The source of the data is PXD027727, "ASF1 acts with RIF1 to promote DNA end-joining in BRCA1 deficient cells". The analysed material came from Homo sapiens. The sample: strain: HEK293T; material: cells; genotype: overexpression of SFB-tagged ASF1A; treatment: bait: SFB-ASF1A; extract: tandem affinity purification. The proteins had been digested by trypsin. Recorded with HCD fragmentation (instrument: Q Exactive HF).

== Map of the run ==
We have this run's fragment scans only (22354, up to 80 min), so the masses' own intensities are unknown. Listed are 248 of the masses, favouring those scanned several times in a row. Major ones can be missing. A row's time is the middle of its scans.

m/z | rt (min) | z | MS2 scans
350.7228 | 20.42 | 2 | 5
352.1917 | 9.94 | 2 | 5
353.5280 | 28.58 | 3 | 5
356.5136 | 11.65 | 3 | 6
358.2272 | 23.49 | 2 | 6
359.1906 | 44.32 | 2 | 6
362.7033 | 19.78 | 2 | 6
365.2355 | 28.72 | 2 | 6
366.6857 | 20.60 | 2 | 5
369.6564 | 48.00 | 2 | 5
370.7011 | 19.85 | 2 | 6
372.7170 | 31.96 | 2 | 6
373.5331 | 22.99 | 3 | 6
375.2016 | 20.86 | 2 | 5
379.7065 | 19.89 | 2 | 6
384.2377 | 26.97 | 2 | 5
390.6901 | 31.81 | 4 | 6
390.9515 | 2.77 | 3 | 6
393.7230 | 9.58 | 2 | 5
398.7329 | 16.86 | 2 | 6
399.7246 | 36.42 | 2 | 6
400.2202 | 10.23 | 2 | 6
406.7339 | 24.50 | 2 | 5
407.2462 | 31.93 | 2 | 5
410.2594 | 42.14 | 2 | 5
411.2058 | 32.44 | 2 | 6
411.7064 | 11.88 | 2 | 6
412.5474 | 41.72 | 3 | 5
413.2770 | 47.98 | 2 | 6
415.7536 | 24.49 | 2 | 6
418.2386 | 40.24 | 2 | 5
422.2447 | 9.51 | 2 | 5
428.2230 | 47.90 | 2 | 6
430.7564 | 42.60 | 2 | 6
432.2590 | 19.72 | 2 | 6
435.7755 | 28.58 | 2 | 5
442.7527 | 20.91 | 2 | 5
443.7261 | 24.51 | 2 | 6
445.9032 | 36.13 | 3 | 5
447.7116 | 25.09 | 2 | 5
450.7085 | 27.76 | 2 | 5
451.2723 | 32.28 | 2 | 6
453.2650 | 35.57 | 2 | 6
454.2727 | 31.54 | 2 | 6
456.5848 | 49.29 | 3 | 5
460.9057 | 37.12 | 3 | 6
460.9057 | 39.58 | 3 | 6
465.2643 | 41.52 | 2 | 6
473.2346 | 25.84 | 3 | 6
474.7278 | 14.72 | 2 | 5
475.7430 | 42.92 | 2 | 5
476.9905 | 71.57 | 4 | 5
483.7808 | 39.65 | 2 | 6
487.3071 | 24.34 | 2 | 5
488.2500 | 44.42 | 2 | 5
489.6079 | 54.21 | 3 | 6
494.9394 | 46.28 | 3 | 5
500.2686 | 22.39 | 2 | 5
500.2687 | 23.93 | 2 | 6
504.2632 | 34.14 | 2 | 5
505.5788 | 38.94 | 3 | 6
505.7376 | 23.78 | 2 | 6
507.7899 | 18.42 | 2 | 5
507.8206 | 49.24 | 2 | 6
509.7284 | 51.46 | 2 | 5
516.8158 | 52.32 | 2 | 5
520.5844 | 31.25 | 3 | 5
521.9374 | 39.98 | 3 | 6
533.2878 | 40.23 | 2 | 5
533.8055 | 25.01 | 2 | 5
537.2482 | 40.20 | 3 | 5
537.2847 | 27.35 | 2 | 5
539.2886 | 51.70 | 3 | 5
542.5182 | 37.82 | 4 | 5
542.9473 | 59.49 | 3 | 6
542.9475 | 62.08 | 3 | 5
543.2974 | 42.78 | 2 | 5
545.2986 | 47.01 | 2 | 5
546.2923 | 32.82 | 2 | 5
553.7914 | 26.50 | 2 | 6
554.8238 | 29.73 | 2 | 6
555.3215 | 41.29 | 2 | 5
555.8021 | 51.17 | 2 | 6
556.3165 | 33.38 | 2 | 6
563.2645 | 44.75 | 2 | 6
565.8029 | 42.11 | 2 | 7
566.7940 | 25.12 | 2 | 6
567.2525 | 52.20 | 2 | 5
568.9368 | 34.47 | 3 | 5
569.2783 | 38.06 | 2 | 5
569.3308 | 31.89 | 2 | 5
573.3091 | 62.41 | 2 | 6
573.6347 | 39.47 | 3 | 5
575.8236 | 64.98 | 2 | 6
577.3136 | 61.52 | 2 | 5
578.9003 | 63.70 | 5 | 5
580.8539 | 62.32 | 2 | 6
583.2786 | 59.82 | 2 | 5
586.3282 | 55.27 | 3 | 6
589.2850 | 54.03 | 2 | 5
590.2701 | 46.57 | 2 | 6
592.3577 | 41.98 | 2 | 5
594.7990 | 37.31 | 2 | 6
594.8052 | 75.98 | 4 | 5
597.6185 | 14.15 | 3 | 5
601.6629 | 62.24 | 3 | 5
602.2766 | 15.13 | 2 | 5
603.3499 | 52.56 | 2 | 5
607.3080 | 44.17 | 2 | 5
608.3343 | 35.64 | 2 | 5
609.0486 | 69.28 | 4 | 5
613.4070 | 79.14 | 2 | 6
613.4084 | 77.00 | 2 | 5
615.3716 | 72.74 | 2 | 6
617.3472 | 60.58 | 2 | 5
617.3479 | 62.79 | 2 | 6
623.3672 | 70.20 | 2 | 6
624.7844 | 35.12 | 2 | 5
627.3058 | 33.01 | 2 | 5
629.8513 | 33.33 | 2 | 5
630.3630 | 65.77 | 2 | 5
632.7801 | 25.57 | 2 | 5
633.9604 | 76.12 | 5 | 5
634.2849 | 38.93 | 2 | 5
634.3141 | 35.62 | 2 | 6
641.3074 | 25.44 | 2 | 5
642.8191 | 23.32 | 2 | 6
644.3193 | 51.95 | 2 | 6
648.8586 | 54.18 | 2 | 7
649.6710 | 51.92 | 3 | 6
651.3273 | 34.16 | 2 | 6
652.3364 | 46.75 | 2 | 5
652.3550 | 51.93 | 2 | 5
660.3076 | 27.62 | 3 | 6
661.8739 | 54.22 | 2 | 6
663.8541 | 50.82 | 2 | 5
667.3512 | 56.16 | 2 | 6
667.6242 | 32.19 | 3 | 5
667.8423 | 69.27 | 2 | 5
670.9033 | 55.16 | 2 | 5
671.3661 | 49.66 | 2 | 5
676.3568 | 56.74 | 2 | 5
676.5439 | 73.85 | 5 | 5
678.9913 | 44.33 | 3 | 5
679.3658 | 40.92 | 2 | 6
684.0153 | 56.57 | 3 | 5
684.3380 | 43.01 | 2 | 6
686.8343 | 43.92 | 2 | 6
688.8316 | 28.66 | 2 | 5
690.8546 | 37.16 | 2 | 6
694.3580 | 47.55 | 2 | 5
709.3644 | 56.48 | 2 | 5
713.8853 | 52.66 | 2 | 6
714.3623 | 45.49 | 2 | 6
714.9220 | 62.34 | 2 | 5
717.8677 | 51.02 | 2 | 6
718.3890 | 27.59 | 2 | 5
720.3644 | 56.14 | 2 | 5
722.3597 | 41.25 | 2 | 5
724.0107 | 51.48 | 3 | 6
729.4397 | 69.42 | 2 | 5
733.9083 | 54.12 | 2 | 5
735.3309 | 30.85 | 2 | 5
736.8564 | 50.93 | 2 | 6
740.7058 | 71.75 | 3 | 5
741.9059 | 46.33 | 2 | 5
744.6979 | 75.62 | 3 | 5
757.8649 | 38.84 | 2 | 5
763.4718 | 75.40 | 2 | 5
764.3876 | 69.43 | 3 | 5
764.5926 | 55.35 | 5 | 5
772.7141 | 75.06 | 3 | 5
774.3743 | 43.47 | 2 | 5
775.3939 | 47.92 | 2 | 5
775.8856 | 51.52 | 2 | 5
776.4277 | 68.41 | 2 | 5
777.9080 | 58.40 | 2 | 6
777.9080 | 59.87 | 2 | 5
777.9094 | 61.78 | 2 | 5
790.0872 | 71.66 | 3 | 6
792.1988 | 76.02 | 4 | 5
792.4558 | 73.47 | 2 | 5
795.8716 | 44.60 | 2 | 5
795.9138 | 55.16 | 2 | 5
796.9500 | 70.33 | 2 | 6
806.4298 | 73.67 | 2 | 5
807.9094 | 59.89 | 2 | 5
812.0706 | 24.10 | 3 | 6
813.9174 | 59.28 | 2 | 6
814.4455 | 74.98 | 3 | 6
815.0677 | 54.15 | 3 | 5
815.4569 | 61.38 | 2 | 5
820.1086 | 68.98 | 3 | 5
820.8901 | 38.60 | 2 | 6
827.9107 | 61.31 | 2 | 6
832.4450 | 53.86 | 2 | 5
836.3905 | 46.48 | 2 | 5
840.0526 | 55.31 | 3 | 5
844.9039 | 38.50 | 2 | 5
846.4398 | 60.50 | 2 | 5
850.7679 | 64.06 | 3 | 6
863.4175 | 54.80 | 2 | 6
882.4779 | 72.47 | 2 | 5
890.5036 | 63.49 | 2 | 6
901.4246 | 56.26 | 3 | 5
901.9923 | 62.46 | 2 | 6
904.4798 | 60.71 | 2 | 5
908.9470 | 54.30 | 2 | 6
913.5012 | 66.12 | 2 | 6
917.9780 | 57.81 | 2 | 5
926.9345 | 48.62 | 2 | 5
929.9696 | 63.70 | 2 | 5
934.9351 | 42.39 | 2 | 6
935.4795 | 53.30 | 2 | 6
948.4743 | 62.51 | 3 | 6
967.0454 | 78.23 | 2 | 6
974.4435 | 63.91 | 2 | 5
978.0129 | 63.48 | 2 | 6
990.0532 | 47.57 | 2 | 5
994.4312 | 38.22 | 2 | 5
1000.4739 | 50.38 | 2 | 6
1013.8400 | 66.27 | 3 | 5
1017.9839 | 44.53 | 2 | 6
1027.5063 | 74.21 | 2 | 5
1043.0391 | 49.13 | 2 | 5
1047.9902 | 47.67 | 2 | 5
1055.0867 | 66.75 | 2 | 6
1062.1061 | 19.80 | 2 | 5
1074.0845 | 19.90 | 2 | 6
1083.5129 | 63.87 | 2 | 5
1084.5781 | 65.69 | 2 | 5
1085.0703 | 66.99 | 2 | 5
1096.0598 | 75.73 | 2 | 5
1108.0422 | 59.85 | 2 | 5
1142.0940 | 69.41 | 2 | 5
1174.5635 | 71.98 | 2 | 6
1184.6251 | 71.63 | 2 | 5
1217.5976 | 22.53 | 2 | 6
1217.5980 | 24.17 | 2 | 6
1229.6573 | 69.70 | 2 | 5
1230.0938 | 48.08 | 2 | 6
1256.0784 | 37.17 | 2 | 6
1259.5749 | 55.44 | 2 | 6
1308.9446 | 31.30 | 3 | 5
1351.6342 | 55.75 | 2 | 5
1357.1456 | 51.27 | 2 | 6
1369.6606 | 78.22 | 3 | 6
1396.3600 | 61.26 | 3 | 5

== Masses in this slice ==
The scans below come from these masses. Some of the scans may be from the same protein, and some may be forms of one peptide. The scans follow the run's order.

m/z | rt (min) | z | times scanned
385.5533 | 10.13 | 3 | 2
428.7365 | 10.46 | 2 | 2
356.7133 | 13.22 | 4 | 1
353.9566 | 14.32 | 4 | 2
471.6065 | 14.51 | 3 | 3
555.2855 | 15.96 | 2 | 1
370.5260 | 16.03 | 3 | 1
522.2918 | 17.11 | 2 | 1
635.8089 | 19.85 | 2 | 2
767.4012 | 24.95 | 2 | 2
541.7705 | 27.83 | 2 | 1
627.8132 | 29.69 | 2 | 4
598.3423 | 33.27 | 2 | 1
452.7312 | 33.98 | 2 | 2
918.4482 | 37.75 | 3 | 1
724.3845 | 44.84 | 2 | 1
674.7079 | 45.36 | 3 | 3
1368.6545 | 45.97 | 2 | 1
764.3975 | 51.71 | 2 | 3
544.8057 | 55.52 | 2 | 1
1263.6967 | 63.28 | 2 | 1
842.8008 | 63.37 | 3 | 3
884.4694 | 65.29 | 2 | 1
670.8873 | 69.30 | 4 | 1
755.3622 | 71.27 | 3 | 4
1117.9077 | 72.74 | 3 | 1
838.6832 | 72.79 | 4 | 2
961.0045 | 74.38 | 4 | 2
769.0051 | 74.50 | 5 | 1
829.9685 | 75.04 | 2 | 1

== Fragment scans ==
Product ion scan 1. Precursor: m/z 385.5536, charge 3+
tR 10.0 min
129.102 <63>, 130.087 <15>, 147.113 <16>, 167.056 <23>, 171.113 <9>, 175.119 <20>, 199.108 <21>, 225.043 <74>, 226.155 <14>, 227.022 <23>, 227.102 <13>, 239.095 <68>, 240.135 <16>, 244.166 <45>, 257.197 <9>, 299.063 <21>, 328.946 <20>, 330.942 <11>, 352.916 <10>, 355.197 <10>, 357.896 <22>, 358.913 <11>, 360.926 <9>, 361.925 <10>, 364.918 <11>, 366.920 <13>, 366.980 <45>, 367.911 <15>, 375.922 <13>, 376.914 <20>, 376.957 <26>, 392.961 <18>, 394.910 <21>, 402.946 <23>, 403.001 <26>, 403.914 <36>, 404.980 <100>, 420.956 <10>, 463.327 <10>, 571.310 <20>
Sequences that fit: {"TPEKKPTEPK": "high, 90%"}
Ions assigned:
129.102	y1-18
130.087	y1-17
147.113	y1
171.113	a2
199.108	b2
226.155	y2-18
244.166	y2
355.197	y3-18
571.310	y5

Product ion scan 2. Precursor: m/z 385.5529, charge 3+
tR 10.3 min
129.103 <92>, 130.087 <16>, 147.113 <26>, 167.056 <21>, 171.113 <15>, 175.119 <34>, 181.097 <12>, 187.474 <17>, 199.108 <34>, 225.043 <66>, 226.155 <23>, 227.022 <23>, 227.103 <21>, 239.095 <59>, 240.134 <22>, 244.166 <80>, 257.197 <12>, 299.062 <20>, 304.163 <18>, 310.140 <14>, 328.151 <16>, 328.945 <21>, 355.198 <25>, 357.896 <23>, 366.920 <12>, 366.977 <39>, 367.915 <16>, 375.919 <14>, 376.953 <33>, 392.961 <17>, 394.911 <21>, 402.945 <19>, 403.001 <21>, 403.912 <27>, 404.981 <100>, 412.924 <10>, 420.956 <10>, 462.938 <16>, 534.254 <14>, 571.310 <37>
The same precursor as scan 1 and at about the same time. The peaks in common include that scan's b2, y1, y2 and y5.
Sequences that fit: {"TPEKKPTEPK": "very high, 99%"}
Ions assigned:
129.103	y1-18
130.087	y1-17
147.113	y1
171.113	a2
181.097	b2-18
199.108	b2
226.155	y2-18
244.166	y2
310.140	b3-18
328.151	b3
355.198	y3-18
571.310	y5

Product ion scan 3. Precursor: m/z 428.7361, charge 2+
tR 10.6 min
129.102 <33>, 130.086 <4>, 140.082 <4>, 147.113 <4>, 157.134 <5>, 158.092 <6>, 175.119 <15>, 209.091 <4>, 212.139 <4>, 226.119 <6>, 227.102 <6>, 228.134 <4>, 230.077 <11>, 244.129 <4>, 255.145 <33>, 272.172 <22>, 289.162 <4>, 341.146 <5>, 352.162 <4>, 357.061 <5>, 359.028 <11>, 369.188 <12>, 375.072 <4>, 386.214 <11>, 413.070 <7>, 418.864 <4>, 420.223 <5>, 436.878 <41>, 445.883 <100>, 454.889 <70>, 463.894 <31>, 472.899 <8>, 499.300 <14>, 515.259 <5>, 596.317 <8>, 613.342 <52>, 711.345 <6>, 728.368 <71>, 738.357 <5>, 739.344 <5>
Sequences that fit: {"KDNLNPR": "very high, 99%"}
Ions assigned:
158.092	y1-17
175.119	y1
226.119	b2-18
227.102	b2-17
228.134	int NL
230.077	int DN
244.129	b2
255.145	y2-17
272.172	y2
341.146	b3-17
369.188	y3-17
386.214	y3
420.223	prec-17^2
499.300	y4
596.317	y5-17
613.342	y5
711.345	y6-17
728.368	y6

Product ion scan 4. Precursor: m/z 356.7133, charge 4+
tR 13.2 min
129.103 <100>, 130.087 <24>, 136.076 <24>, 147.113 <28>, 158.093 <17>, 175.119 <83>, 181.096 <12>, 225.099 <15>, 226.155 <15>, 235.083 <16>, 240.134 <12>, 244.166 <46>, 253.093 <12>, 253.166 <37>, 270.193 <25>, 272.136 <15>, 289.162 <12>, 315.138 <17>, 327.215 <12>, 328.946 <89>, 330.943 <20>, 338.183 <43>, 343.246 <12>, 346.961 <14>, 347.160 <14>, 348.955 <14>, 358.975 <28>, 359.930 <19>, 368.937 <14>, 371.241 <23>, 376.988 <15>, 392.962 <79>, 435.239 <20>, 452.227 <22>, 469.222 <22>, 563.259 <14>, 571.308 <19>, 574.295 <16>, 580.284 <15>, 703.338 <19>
Compared with scan 1, the neutral mass is about 269.19 Da heavier. The peaks in common include scan 1's y1, y2 and y5.
Sequences that fit: {"IRTPEKKPTEPK": "high, 90%"}
Ions assigned:
129.103	y1-18
130.087	y1-17
147.113	y1
226.155	y2-18
244.166	y2
253.166	b2-17
270.193	b2
343.246	a3
371.241	b3
571.308	y5

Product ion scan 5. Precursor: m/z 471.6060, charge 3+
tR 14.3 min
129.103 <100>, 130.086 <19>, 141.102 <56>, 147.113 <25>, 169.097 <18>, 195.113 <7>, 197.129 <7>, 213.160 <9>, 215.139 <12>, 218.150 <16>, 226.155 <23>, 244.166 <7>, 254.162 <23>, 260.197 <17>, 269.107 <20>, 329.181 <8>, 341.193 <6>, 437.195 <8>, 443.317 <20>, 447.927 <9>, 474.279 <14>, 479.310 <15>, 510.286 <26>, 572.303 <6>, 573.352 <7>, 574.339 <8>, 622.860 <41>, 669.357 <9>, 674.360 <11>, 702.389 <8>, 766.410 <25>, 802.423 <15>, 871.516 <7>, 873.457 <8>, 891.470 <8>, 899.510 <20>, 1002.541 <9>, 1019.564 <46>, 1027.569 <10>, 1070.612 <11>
Sequences that fit: {"APPKPRPPPEQAK": "very high, 99%"}
Ions assigned:
129.103	y1-18
130.086	y1-17
141.102	a2
147.113	y1
169.097	b2
195.113	int PP
218.150	y2
226.155	int PK
254.162	int PR
329.181	y3-17
447.927	y12^3
479.310	int PKPR
510.286	y9^2
572.303	y5
574.339	y10^2
622.860	y11^2
669.357	y6
674.360	int PRPPPE
766.410	y7
1002.541	y9-17
1019.564	y9

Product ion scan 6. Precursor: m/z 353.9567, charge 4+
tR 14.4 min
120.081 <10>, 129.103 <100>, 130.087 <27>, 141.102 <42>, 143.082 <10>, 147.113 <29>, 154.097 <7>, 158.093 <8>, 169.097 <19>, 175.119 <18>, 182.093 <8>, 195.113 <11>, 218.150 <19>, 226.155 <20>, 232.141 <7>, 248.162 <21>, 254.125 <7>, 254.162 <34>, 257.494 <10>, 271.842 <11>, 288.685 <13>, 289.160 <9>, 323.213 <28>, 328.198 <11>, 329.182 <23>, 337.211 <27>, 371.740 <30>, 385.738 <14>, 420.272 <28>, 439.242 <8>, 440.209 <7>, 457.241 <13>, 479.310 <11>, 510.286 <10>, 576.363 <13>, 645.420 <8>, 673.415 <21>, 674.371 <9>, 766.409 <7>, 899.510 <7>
The same neutral mass as scan 5, at another charge and at about the same time. Recurring here: that scan's b2, y1, y2, y7 and y9^2.
Sequences that fit: {"APPKPRPPPEQAK": "high, 90%"}
Ions assigned:
129.103	y1-18
130.087	y1-17
141.102	a2
147.113	y1
169.097	b2
218.150	y2
328.198	y3-18
329.182	y3-17
457.241	y4-18
479.310	int PKPR
510.286	y9^2
576.363	int PPKPR
673.415	int PPKPRP
766.409	y7

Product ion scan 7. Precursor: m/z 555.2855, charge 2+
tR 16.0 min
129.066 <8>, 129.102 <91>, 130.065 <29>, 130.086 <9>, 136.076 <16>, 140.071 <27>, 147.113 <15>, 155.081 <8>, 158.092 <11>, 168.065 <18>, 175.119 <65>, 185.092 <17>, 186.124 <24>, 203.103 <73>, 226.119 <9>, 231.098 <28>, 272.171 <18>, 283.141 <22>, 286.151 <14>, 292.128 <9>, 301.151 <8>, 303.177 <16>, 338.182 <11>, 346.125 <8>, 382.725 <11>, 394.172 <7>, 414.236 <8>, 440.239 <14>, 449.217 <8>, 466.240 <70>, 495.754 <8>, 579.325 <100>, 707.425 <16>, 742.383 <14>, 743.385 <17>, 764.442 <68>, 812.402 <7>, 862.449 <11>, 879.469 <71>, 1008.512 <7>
Sequences that fit: {"TEDGKIYQR": "very high, 99%"}
Ions assigned:
136.076	imm Y
158.092	y1-17
175.119	y1
186.124	int GK
203.103	a2
231.098	b2
286.151	y2-17
292.128	int YQ
301.151	int DGK
303.177	y2
346.125	b3
382.725	y6^2
414.236	int DGKI
440.239	y7^2
449.217	y3-17
466.240	y3
495.754	y8-18^2
579.325	y4
707.425	y5
764.442	y6
862.449	y7-17
879.469	y7
1008.512	y8

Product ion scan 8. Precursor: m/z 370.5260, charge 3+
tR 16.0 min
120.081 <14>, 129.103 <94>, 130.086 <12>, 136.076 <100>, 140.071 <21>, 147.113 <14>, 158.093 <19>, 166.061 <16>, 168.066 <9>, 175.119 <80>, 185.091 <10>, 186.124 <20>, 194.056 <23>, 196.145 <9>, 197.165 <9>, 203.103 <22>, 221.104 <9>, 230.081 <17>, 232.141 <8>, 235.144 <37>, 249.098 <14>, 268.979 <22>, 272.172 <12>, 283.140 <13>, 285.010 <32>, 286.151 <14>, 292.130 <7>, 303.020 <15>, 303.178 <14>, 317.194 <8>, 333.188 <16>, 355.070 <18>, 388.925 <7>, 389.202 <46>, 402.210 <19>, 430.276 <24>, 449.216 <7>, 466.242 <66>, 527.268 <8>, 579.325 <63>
Same neutral mass as scan 7, at another charge and at about the same time. Recurring here: scan 7's y1, y2, y3 and y4.
Sequences that fit: {"TEDGKIYQR": "very high, 99%"}
Ions assigned:
136.076	imm Y
158.093	y1-17
175.119	y1
203.103	a2
286.151	y2-17
303.178	y2
449.216	y3-17
466.242	y3
579.325	y4

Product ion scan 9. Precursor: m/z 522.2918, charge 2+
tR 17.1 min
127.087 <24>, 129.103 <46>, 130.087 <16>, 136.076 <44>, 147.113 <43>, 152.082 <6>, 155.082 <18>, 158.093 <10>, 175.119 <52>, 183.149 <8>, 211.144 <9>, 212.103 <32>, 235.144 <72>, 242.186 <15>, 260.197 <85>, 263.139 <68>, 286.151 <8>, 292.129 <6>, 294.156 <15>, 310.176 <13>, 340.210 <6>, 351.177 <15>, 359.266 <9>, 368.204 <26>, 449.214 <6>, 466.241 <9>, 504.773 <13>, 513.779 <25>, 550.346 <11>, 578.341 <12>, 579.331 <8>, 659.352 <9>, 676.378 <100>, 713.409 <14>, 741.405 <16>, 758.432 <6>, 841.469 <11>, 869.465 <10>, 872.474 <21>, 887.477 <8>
Sequences that fit: {"GPGRPLYQR": "very high, 99%"}
Ions assigned:
127.087	a2
136.076	imm Y
155.082	b2
158.093	y1-17
175.119	y1
183.149	int PL-28
211.144	int PL
212.103	b3
286.151	y2-17
292.129	int YQ
340.210	a4
351.177	b4-17
368.204	b4
449.214	y3-17
466.241	y3
513.779	prec-17^2
550.346	a6
578.341	b6
579.331	y4
659.352	y5-17
676.378	y5
713.409	a7
741.405	b7
841.469	a8
869.465	b8
872.474	y7-17

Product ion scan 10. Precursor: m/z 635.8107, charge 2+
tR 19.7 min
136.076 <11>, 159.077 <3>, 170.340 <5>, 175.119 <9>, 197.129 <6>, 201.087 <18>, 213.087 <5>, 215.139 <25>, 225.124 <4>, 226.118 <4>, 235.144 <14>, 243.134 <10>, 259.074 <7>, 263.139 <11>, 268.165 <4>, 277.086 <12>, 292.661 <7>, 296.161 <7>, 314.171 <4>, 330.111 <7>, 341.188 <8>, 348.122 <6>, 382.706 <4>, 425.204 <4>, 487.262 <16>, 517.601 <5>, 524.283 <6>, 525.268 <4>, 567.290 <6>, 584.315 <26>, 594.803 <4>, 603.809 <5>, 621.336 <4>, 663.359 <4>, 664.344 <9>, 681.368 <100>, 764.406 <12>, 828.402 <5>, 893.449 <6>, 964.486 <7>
Sequences that fit: {"ELAEM[Oxidation]PPPQSR": "very high, 99%"}
Ions assigned:
175.119	y1
201.087	int AE
215.139	a2
225.124	b2-18
226.118	int PQ
243.134	b2
259.074	int EM[Oxidation]-18
277.086	int EM[Oxidation]
292.661	y5^2
296.161	b3-18
314.171	b3
330.111	int AEM[Oxidation]-18
341.188	y6^2
348.122	int AEM[Oxidation]
425.204	b4-18
487.262	y4
567.290	y5-17
584.315	y5
603.809	prec-64^2
663.359	y6-18
664.344	y6-17
681.368	y6
764.406	y7-64
828.402	y7
893.449	y8-64
964.486	y9-64

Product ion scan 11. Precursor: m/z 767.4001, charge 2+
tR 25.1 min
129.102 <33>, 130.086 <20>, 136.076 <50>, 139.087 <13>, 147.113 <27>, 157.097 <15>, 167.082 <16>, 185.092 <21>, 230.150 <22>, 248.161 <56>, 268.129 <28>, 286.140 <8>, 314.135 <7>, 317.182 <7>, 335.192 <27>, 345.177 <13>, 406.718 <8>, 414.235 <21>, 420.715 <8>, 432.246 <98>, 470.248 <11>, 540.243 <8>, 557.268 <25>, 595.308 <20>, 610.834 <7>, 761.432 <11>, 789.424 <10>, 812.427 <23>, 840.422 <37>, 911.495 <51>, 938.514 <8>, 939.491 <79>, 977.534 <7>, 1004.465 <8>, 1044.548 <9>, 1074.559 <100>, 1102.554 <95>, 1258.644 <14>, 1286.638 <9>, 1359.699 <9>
Sequences that fit: {"SPESRPSVVYPSTK": "very high, 99%"}
Ions assigned:
129.102	y1-18
130.086	y1-17
136.076	imm Y
147.113	y1
157.097	a2
167.082	b2-18
185.092	b2
230.150	y2-18
248.161	y2
286.140	a3
314.135	b3
317.182	y3-18
335.192	y3
414.235	y4-18
420.715	b8^2
432.246	y4
470.248	b9^2
540.243	b5-17
557.268	b5
595.308	y5
610.834	y11^2
812.427	a8
840.422	b8
911.495	a9
939.491	b9
977.534	y9
1074.559	a10
1102.554	b10
1258.644	a12
1286.638	b12

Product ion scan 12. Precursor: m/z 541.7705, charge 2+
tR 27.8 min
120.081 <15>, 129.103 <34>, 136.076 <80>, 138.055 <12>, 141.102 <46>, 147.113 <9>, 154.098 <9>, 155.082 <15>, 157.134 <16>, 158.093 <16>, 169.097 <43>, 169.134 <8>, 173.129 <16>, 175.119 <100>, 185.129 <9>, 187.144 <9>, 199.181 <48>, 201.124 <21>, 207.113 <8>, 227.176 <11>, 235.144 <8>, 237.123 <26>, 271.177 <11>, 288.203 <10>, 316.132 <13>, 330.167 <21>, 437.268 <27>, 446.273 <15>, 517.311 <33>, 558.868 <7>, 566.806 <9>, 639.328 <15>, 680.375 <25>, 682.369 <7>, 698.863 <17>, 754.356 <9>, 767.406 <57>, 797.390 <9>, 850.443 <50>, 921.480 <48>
Sequences that fit: {"PAM[Oxidation]SYASALR": "very high, 99%"}
Ions assigned:
136.076	imm Y
141.102	a2
157.134	int AL-28
158.093	y1-17
169.097	b2
175.119	y1
185.129	int AL
271.177	y2-17
288.203	y2
316.132	b3
446.273	y4
517.311	y5
680.375	y6
767.406	y7
850.443	y8-64
921.480	y9-64

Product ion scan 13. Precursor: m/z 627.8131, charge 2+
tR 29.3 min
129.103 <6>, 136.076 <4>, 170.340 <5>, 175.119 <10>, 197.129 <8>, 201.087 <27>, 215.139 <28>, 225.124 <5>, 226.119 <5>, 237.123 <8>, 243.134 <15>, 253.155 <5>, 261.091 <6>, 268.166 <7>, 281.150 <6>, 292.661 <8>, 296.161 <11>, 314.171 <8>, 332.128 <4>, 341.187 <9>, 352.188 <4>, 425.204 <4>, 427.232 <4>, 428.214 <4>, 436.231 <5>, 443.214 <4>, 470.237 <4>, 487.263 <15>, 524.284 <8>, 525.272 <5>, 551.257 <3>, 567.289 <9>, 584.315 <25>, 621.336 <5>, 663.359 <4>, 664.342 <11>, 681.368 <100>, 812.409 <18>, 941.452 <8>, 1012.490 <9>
Compared with scan 10, this peptide measures about 16.00 Da lighter. Recurring here: scan 10's b2, b3, y1, y4, y5, y5^2, y6 and y6^2. Moved by the same mass: scan 10's y7 to 812.409.
Sequences that fit: {"ELAEMPPPQSR": "very high, 99%"}
Ions assigned:
175.119	y1
201.087	int AE
215.139	a2
225.124	b2-18
226.119	int PQ
243.134	b2
261.091	int EM
292.661	y5^2
296.161	b3-18
314.171	b3
332.128	int AEM
341.187	y6^2
425.204	b4-18
443.214	b4
470.237	y4-17
487.263	y4
567.289	y5-17
584.315	y5
663.359	y6-18
664.342	y6-17
681.368	y6
812.409	y7
941.452	y8
1012.490	y9

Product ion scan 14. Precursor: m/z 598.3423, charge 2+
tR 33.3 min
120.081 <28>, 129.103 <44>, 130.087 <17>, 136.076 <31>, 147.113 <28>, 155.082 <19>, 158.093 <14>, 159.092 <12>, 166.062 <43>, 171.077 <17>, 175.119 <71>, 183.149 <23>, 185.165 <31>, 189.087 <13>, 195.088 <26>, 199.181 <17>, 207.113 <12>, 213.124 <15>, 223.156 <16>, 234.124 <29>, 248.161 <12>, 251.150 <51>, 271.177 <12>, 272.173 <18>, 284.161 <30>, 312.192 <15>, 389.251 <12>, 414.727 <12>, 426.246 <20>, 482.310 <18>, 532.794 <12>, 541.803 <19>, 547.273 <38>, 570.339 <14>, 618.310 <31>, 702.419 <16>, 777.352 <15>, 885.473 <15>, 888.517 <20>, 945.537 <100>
Sequences that fit: {"IHGSVALETLR": "high, 90%"}
Ions assigned:
158.093	y1-17
175.119	y1
223.156	a2
251.150	b2
271.177	y2-17
389.251	y3
532.794	y10-18^2
541.803	y10^2
702.419	y6
888.517	y8
945.537	y9

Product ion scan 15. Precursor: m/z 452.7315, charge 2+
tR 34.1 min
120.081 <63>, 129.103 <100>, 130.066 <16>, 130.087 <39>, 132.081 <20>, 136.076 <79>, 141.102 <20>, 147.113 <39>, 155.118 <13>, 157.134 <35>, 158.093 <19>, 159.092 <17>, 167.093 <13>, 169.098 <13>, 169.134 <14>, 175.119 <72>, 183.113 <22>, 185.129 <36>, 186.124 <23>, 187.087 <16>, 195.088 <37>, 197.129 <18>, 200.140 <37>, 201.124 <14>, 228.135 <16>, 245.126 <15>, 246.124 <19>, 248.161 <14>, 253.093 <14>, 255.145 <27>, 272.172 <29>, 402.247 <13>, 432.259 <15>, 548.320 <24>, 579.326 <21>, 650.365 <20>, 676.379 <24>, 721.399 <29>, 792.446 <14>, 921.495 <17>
Sequences that fit: unknown

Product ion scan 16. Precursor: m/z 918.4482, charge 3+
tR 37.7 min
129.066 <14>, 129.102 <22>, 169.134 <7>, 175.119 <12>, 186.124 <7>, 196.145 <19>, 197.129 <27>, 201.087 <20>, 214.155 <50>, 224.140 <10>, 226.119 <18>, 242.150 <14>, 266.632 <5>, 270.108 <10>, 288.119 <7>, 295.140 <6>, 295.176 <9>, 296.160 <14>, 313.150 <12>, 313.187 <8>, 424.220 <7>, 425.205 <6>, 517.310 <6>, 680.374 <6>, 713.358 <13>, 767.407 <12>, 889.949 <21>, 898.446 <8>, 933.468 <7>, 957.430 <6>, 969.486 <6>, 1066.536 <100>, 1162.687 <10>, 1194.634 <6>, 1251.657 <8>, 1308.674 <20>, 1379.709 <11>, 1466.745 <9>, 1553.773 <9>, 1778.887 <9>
Relative to scan 12, this peptide measures about 1670.80 Da heavier. Recurring here: scan 12's y1, y5, y6 and y7.
Sequences that fit: {"QIAESANSSSPQSSAGGKPAMSYASALR": "very high, 99%"}
Ions assigned:
129.066	int AG
175.119	y1
186.124	int GK
201.087	int AE
214.155	a2
224.140	b2-18
226.119	int PQ
242.150	b2
270.108	int AES-18
288.119	int AES
295.140	int SPQ-18
295.176	b3-18
296.160	b3-17
313.150	int SPQ
313.187	b3
424.220	b4-18
425.205	b4-17
517.310	y5
680.374	y6
767.407	y7
889.949	y18^2
898.446	y8
933.468	y19^2
957.430	b10-18
969.486	y9
1066.536	y10
1194.634	y11
1251.657	y12
1308.674	y13
1379.709	y14
1466.745	y15
1553.773	y16
1778.887	y18

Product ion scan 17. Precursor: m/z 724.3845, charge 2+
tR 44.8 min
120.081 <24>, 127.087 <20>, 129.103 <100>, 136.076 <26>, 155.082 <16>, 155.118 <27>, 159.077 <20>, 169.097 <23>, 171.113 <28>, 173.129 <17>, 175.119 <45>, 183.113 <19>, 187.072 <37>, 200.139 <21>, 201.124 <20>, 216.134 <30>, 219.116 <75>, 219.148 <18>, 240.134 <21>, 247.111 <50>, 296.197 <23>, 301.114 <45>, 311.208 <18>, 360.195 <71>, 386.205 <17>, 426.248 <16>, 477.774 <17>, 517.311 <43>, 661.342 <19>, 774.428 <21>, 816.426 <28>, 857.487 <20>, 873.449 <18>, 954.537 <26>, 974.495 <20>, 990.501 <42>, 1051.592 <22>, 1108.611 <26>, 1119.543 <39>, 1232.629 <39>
Sequences that fit: {"SKLESELANFGPR": "very high, 99%"}
Ions assigned:
120.081	imm F
175.119	y1
216.134	b2
311.208	b3-18
661.342	y6
774.428	y7
990.501	y9
1119.543	y10
1232.629	y11

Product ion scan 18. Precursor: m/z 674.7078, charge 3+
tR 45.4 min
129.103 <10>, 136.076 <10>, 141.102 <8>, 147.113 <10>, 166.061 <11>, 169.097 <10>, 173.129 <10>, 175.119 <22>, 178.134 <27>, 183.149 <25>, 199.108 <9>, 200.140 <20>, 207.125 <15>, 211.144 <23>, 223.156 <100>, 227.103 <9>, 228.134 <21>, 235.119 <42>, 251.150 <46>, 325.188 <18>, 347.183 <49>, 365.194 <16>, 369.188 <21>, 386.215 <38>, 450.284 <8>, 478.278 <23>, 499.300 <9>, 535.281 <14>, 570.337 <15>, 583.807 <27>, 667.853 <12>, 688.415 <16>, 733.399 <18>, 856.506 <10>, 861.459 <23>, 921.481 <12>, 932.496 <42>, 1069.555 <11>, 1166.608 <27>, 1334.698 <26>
Sequences that fit: {"HINLPLPAPHAQYAIPNR": "very high, 99%"}
Ions assigned:
136.076	imm Y
141.102	int PA-28
169.097	int PA
175.119	y1
183.149	int LP-28
200.140	int IN-28
207.125	int PH-28
211.144	int LP
223.156	a2
228.134	int IN
235.119	int PH
251.150	b2
325.188	int NLP
347.183	b3-18
365.194	b3
369.188	y3-17
386.215	y3
450.284	a4
478.278	b4
499.300	y4
535.281	y9^2
570.337	y5
583.807	y10^2
667.853	y12^2
688.415	b6
733.399	y6
856.506	b8
861.459	y7
932.496	y8
1069.555	y9
1166.608	y10
1334.698	y12

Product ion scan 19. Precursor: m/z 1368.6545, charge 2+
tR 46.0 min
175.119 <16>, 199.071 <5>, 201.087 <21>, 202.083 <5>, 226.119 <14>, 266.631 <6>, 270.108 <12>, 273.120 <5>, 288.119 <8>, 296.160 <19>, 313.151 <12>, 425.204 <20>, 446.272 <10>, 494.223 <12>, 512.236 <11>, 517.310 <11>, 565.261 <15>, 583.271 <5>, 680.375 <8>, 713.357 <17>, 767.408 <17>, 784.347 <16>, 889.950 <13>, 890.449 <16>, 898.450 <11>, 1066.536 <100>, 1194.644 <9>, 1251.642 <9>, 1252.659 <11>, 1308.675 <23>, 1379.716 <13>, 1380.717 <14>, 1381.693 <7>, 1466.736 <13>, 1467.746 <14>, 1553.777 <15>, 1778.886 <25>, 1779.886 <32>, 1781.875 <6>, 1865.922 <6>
Compared with scan 16, the neutral mass is about 17.03 Da lighter. Shared peaks include scan 16's y11, y12, y13, y14, y15, y16, y18 and y18^2. Shifted by that mass: scan 16's b3 to 296.160.
Sequences that fit: {"[Gln->pyro-Glu]-QIAESANSSSPQSSAGGKPAMSYASALR": "very high, 99%"}
Ions assigned:
175.119	y1
201.087	int AE
202.083	int NS
226.119	int PQ
270.108	int AES-18
273.120	int SAN
288.119	int AES
296.160	b3
313.151	int SPQ
425.204	b4
446.272	y4
494.223	b5-18
512.236	b5
517.310	y5
565.261	b6-18
583.271	b6
680.375	y6
767.408	y7
784.347	b8
889.950	y18^2
890.449	y18^2 M+1
898.450	y8
1066.536	y10
1194.644	y11
1251.642	y12
1308.675	y13
1379.716	y14
1380.717	y14 M+1
1466.736	y15
1467.746	y15 M+1
1553.777	y16
1778.886	y18
1779.886	y18 M+1
1865.922	y19

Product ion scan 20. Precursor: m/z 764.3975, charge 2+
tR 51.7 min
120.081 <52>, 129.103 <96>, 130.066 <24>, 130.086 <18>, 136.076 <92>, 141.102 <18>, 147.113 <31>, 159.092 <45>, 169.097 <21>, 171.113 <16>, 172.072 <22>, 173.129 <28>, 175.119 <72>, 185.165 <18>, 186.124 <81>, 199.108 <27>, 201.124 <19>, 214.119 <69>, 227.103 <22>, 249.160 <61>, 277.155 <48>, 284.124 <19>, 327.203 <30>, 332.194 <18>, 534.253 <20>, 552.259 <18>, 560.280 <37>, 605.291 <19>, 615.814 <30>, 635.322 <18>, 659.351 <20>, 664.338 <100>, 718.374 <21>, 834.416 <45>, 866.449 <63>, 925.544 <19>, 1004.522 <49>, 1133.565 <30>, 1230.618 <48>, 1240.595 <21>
Sequences that fit: {"SIPPEGLAQSELMR": "very high, 99%"}
Ions assigned:
173.129	a2
175.119	y1
201.124	b2
284.124	int PEG
615.814	y11^2
635.322	y5
664.338	y12^2
834.416	y7
1004.522	y9
1133.565	y10
1230.618	y11

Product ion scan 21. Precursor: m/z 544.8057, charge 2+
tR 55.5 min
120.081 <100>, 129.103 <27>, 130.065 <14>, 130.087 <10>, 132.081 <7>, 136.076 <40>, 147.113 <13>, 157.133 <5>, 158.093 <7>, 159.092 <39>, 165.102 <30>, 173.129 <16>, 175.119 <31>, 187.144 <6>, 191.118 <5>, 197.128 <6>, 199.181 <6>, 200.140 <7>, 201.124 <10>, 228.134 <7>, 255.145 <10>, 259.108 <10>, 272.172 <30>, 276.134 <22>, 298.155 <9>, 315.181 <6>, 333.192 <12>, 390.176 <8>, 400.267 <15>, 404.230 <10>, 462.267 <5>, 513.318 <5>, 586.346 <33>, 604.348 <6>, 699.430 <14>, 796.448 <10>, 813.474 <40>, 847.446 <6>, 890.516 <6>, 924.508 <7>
Sequences that fit: {"FQNLWKPR": "very high, 99%"}
Ions assigned:
120.081	imm F
158.093	y1-17
159.092	imm W
175.119	y1
200.140	int NL-28
228.134	int NL
255.145	y2-17
259.108	b2-17
272.172	y2
276.134	b2
315.181	int WK
390.176	b3
400.267	y3
586.346	y4
699.430	y5
796.448	y6-17
813.474	y6
924.508	y7-17

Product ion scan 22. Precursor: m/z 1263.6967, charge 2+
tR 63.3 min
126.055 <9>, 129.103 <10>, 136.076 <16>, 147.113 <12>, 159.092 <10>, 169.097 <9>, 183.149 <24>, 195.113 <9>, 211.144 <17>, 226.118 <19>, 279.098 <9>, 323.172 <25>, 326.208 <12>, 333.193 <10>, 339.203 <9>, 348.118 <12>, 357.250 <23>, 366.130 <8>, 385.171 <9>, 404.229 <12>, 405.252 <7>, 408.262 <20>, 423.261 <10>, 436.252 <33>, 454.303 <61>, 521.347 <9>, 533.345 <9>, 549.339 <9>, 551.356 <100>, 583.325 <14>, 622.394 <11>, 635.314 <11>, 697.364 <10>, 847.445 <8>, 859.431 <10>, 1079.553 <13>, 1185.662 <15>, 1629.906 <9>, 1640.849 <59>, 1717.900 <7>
Sequences that fit: {"LPPQIFNSPFSLPSEHLAPPPLK": "high, 90%"}
Ions assigned:
129.103	y1-18
147.113	y1
169.097	int AP
183.149	a2
195.113	int PP
211.144	b2
226.118	int PQ
323.172	int PPQ
339.203	int PQI
357.250	y3
405.252	int PPPL
408.262	a4
436.252	b4
454.303	y4
521.347	a5
549.339	b5
551.356	y5
583.325	int PPQIF
622.394	y6
635.314	int PSEHLA
697.364	int PPQIFN
1185.662	y11
1629.906	y15

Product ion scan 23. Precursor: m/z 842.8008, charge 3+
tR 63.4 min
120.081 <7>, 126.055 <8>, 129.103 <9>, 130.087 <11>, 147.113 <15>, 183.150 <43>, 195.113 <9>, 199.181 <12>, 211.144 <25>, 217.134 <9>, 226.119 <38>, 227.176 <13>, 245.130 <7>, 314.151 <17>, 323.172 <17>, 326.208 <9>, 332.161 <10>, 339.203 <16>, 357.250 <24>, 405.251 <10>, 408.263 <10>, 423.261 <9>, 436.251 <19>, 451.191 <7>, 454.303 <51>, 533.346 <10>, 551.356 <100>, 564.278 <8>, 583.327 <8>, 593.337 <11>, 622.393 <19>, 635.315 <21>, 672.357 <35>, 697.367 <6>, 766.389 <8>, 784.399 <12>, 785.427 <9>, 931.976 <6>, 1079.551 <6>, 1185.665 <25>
Same neutral mass as scan 22, at another charge and at about the same time. The peaks in common include that scan's b2, y1, y3, y4, y5, y6 and y11.
Sequences that fit: {"LPPQIFNSPFSLPSEHLAPPPLK": "high, 90%"}
Ions assigned:
120.081	imm F
129.103	y1-18
130.087	y1-17
147.113	y1
183.150	a2
195.113	int PP
211.144	b2
217.134	int PF-28
226.119	int PQ
245.130	int PF
314.151	int SPF-18
323.172	int PPQ
332.161	int SPF
339.203	int PQI
357.250	y3
405.251	int PPPL
451.191	int PSEH
454.303	y4
551.356	y5
564.278	int PSEHL
583.327	int PPQIF
593.337	y11^2
622.393	y6
635.315	int PSEHLA
697.367	int PPQIFN
1185.665	y11

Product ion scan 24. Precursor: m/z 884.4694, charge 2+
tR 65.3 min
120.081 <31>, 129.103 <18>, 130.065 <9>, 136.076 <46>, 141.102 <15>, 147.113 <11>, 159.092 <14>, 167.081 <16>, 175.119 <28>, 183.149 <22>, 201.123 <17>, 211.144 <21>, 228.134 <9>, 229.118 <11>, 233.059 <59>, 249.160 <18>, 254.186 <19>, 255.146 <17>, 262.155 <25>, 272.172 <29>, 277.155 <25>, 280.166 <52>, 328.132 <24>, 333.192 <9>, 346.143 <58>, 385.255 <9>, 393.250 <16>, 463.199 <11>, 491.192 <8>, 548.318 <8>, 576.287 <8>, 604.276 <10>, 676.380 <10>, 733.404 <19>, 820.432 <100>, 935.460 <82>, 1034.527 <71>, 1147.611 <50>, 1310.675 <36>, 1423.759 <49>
Sequences that fit: {"RLGFATSSDVIEMKGR via the M+1 peak": "moderate, 75%", "something else": "very low, 25%"}
Ions assigned:
120.081	imm F
175.119	y1
733.404	b7
820.432	b8
935.460	b9
1034.527	b10
1147.611	b11

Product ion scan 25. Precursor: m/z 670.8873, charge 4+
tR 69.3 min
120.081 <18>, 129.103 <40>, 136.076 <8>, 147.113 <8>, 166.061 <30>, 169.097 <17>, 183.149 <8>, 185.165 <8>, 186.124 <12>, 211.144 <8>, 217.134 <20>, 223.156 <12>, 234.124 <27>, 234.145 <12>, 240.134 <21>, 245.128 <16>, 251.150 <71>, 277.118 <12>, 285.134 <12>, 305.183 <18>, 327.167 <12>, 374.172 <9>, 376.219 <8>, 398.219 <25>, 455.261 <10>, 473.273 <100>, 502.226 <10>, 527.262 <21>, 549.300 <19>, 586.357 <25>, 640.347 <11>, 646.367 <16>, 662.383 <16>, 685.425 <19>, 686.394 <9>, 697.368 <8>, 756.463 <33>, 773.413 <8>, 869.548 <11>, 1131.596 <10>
Sequences that fit: {"IHFELGKPFKPFEQLLAVLPAASK": "very high, 99%"}
Ions assigned:
120.081	imm F
129.103	y1-18
147.113	y1
169.097	int PA
183.149	int LP-28
186.124	int GK
211.144	int LP
217.134	int PF-28
223.156	a2
234.145	y2
240.134	int PAA
245.128	int PF
251.150	b2
277.118	int FE
285.134	int HF
305.183	y3
327.167	int PAAS
374.172	int PFE
376.219	y4
398.219	b3
455.261	y5-18
473.273	y5
527.262	b4
586.357	y6
640.347	b5
685.425	y7
697.368	b6
756.463	y8
869.548	y9

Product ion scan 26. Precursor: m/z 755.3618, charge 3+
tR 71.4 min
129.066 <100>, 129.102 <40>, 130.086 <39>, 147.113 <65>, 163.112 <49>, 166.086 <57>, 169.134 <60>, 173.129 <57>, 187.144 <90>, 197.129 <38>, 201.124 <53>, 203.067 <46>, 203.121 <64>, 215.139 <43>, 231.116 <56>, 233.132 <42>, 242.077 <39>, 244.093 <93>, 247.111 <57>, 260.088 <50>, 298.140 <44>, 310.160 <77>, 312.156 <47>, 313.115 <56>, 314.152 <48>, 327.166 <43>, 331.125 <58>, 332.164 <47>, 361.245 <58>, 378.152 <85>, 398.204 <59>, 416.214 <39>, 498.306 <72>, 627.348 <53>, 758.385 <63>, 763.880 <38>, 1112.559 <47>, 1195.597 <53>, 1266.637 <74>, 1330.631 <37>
Sequences that fit: unknown

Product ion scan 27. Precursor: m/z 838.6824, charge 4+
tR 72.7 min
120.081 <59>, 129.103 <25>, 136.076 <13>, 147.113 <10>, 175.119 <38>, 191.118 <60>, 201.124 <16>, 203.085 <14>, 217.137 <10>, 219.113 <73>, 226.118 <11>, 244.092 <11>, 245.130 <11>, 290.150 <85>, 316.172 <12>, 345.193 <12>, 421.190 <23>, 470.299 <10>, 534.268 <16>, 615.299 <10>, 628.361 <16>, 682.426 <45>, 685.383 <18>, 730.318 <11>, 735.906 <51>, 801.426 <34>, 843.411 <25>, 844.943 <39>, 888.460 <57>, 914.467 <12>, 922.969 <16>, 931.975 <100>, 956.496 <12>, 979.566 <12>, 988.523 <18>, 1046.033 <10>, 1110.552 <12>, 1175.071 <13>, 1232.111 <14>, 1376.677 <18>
Sequences that fit: {"AFAMIIDKLEEDISSSMTNSTAASRPPVTLR": "very high, 99%"}
Ions assigned:
120.081	imm F
175.119	y1
191.118	a2
201.124	int IS
203.085	int AM
219.113	b2
290.150	b3
316.172	int AMI
421.190	b4
470.299	int IIDK
628.361	y12^2
682.426	y6
685.383	y13^2
735.906	y14^2
801.426	y15^2
844.943	y16^2
888.460	y17^2
922.969	y18-18^2
931.975	y18^2
979.566	y9-17
988.523	y19^2
1046.033	y20^2
1110.552	y21^2
1175.071	y22^2
1376.677	b12

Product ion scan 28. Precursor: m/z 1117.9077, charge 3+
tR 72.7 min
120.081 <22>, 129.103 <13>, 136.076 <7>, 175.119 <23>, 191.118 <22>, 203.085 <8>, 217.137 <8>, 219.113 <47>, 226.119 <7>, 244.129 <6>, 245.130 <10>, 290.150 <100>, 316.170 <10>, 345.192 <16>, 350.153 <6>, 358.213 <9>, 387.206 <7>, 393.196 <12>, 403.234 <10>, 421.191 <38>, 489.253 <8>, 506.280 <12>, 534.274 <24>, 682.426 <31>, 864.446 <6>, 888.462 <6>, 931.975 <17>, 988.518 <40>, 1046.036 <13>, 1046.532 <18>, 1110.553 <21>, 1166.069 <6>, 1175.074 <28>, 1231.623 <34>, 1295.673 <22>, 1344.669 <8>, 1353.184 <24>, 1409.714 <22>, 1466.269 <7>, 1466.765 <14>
Same neutral mass as scan 27, in a different charge state and at about the same time. Shared peaks include that scan's y1, y6, y17^2, y18^2, y19^2, y20^2, y21^2 and y22^2.
Sequences that fit: {"AFAMIIDKLEEDISSSMTNSTAASRPPVTLR": "very high, 99%"}
Ions assigned:
120.081	imm F
175.119	y1
191.118	a2
203.085	int AM
217.137	int MI-28
219.113	b2
244.129	int DK
245.130	int MI
290.150	b3
316.170	int AMI
350.153	int FAM
393.196	a4
421.191	b4
506.280	a5
534.274	b5
682.426	y6
888.462	y17^2
931.975	y18^2
988.518	y19^2
1046.036	y20^2
1046.532	y20^2 M+1
1110.553	y21^2
1166.069	y22-18^2
1175.074	y22^2
1231.623	y23^2
1295.673	y24^2
1344.669	y25-17^2
1353.184	y25^2
1409.714	y26^2
1466.269	y27^2
1466.765	y27^2 M+1

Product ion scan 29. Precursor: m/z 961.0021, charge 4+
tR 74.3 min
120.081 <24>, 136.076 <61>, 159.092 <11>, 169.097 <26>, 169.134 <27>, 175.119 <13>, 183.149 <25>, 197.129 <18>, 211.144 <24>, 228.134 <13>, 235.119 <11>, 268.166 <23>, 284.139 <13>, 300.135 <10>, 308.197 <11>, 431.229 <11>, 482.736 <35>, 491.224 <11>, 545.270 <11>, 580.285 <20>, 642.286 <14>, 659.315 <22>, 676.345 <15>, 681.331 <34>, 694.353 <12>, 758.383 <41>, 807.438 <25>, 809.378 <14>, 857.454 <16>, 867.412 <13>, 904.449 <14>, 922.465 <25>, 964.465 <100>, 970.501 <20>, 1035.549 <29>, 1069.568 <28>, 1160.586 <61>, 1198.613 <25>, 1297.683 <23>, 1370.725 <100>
Sequences that fit: {"IDPHTGTSILYVPAVYGGNVVMSVPLPVPWTGYQGR": "high, 90%"}
Ions assigned:
136.076	imm Y
159.092	imm W
169.097	int PA
169.134	int VP-28
175.119	y1
183.149	int PL-28
197.129	int VP
211.144	int PL
235.119	int PH
268.166	int VPA
284.139	int PW
308.197	int PLP
431.229	int YVPA
482.736	y8^2
545.270	int PAVYGG
580.285	y5
681.331	y6
809.378	b8
867.412	y7
904.449	b9-18
922.465	b9
964.465	y8
1035.549	b10
1160.586	y10
1198.613	b11
1297.683	b12
1370.725	y12

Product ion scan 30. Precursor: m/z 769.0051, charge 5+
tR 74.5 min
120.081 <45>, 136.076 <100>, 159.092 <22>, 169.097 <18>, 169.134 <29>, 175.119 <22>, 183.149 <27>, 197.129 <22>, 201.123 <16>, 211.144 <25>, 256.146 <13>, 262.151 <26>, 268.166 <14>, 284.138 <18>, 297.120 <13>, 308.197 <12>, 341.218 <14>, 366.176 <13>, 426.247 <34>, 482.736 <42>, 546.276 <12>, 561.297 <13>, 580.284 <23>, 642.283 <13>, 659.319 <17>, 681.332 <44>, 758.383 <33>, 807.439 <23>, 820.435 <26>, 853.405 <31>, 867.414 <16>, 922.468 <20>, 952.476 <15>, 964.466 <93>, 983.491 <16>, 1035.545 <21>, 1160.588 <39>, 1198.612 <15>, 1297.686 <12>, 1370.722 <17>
Same neutral mass as scan 29, at another charge and at about the same time. Recurring here: that scan's y1, y5, y6, y7, y8, y8^2, y10 and y12.
Sequences that fit: {"IDPHTGTSILYVPAVYGGNVVMSVPLPVPWTGYQGR": "high, 90%"}
Ions assigned:
136.076	imm Y
159.092	imm W
169.097	int PA
169.134	int VP-28
175.119	y1
183.149	int PL-28
197.129	int VP
201.123	a2
211.144	int PL
256.146	int PW-28
268.166	int VPA
284.138	int PW
308.197	int PLP
482.736	y8^2
580.284	y5
681.332	y6
867.414	y7
922.468	b9
964.466	y8
1035.545	b10
1160.588	y10
1198.612	b11
1297.686	b12
1370.722	y12

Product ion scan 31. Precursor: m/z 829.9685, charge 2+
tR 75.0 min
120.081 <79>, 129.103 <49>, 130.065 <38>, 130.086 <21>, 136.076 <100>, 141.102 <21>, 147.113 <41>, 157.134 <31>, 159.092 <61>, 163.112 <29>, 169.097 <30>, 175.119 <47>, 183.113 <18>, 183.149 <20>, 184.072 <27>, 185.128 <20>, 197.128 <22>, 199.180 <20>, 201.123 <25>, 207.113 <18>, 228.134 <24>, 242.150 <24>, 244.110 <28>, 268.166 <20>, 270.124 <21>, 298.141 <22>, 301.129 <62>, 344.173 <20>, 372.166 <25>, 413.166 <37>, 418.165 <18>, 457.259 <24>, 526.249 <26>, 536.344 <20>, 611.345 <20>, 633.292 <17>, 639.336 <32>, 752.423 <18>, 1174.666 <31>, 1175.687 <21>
Sequences that fit: {"GWGALPAEDLLLYLK": "high, 90%"}
Ions assigned:
129.103	y1-18
130.086	y1-17
136.076	imm Y
147.113	y1
159.092	imm W
242.150	int GAL
244.110	b2
298.141	int PAE
301.129	b3
344.173	a4
372.166	b4
413.166	int PAED
526.249	int PAEDL
536.344	y4
639.336	int PAEDLL
1174.666	y10

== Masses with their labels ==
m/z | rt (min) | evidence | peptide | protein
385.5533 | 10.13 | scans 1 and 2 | TPEKKPTEPK | HELZ
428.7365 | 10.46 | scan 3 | KDNLNPR | HELZ
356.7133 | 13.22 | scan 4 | IRTPEKKPTEPK | HELZ
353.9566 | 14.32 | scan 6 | APPKPRPPPEQAK | HELZ
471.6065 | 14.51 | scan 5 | APPKPRPPPEQAK | HELZ
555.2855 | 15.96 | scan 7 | TEDGKIYQR | SDHA
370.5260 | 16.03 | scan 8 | TEDGKIYQR | SDHA
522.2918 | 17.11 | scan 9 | GPGRPLYQR | HELZ
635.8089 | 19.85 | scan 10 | ELAEM[Oxidation]PPPQSR | HELZ
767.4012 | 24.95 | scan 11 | SPESRPSVVYPSTK | HELZ
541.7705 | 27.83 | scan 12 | PAM[Oxidation]SYASALR | HELZ
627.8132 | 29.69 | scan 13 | ELAEMPPPQSR | HELZ
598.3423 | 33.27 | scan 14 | IHGSVALETLR | HELZ
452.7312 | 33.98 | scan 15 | no label | -
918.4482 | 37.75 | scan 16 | QIAESANSSSPQSSAGGKPAMSYASALR | HELZ
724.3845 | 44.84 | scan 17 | SKLESELANFGPR | SMC1A
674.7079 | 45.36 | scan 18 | HINLPLPAPHAQYAIPNR | HELZ
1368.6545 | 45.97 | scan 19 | [Gln->pyro-Glu]-QIAESANSSSPQSSAGGKPAMSYASALR | HELZ
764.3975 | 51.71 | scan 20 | SIPPEGLAQSELMR | FARSA
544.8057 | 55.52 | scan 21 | FQNLWKPR | EIF4E2
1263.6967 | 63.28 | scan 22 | LPPQIFNSPFSLPSEHLAPPPLK | HELZ
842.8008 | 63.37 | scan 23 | LPPQIFNSPFSLPSEHLAPPPLK | HELZ
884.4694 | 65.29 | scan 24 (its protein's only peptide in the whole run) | RLGFATSSDVIEMKGR via the M+1 peak (uncertain) | MTREX, if the peptide is right (rests on one peptide)
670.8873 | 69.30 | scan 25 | IHFELGKPFKPFEQLLAVLPAASK | XRN1
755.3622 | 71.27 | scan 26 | no label | -
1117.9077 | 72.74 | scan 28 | AFAMIIDKLEEDISSSMTNSTAASRPPVTLR | PCBP2
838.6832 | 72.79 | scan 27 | AFAMIIDKLEEDISSSMTNSTAASRPPVTLR | PCBP2
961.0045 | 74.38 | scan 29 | IDPHTGTSILYVPAVYGGNVVMSVPLPVPWTGYQGR | HELZ
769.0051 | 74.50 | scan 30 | IDPHTGTSILYVPAVYGGNVVMSVPLPVPWTGYQGR | HELZ
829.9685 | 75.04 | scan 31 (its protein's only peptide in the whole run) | GWGALPAEDLLLYLK | CNTROB (rests on one peptide)

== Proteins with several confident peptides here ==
- Scans 1, 2, 3, 4, 5, 6, 9, 10, 11, 12, 13, 14, 16, 18, 19, 22, 23, 29 and 30: 13 peptides of Probable helicase with zinc finger domain (HELZ, P42694). These scans cover residues 1184-1219, 1294-1305, 1317-1330, 1334-1358, 1499-1509, 1593-1603, 1653-1675, 1752-1760 and 1874-1914 of its 1942 residues.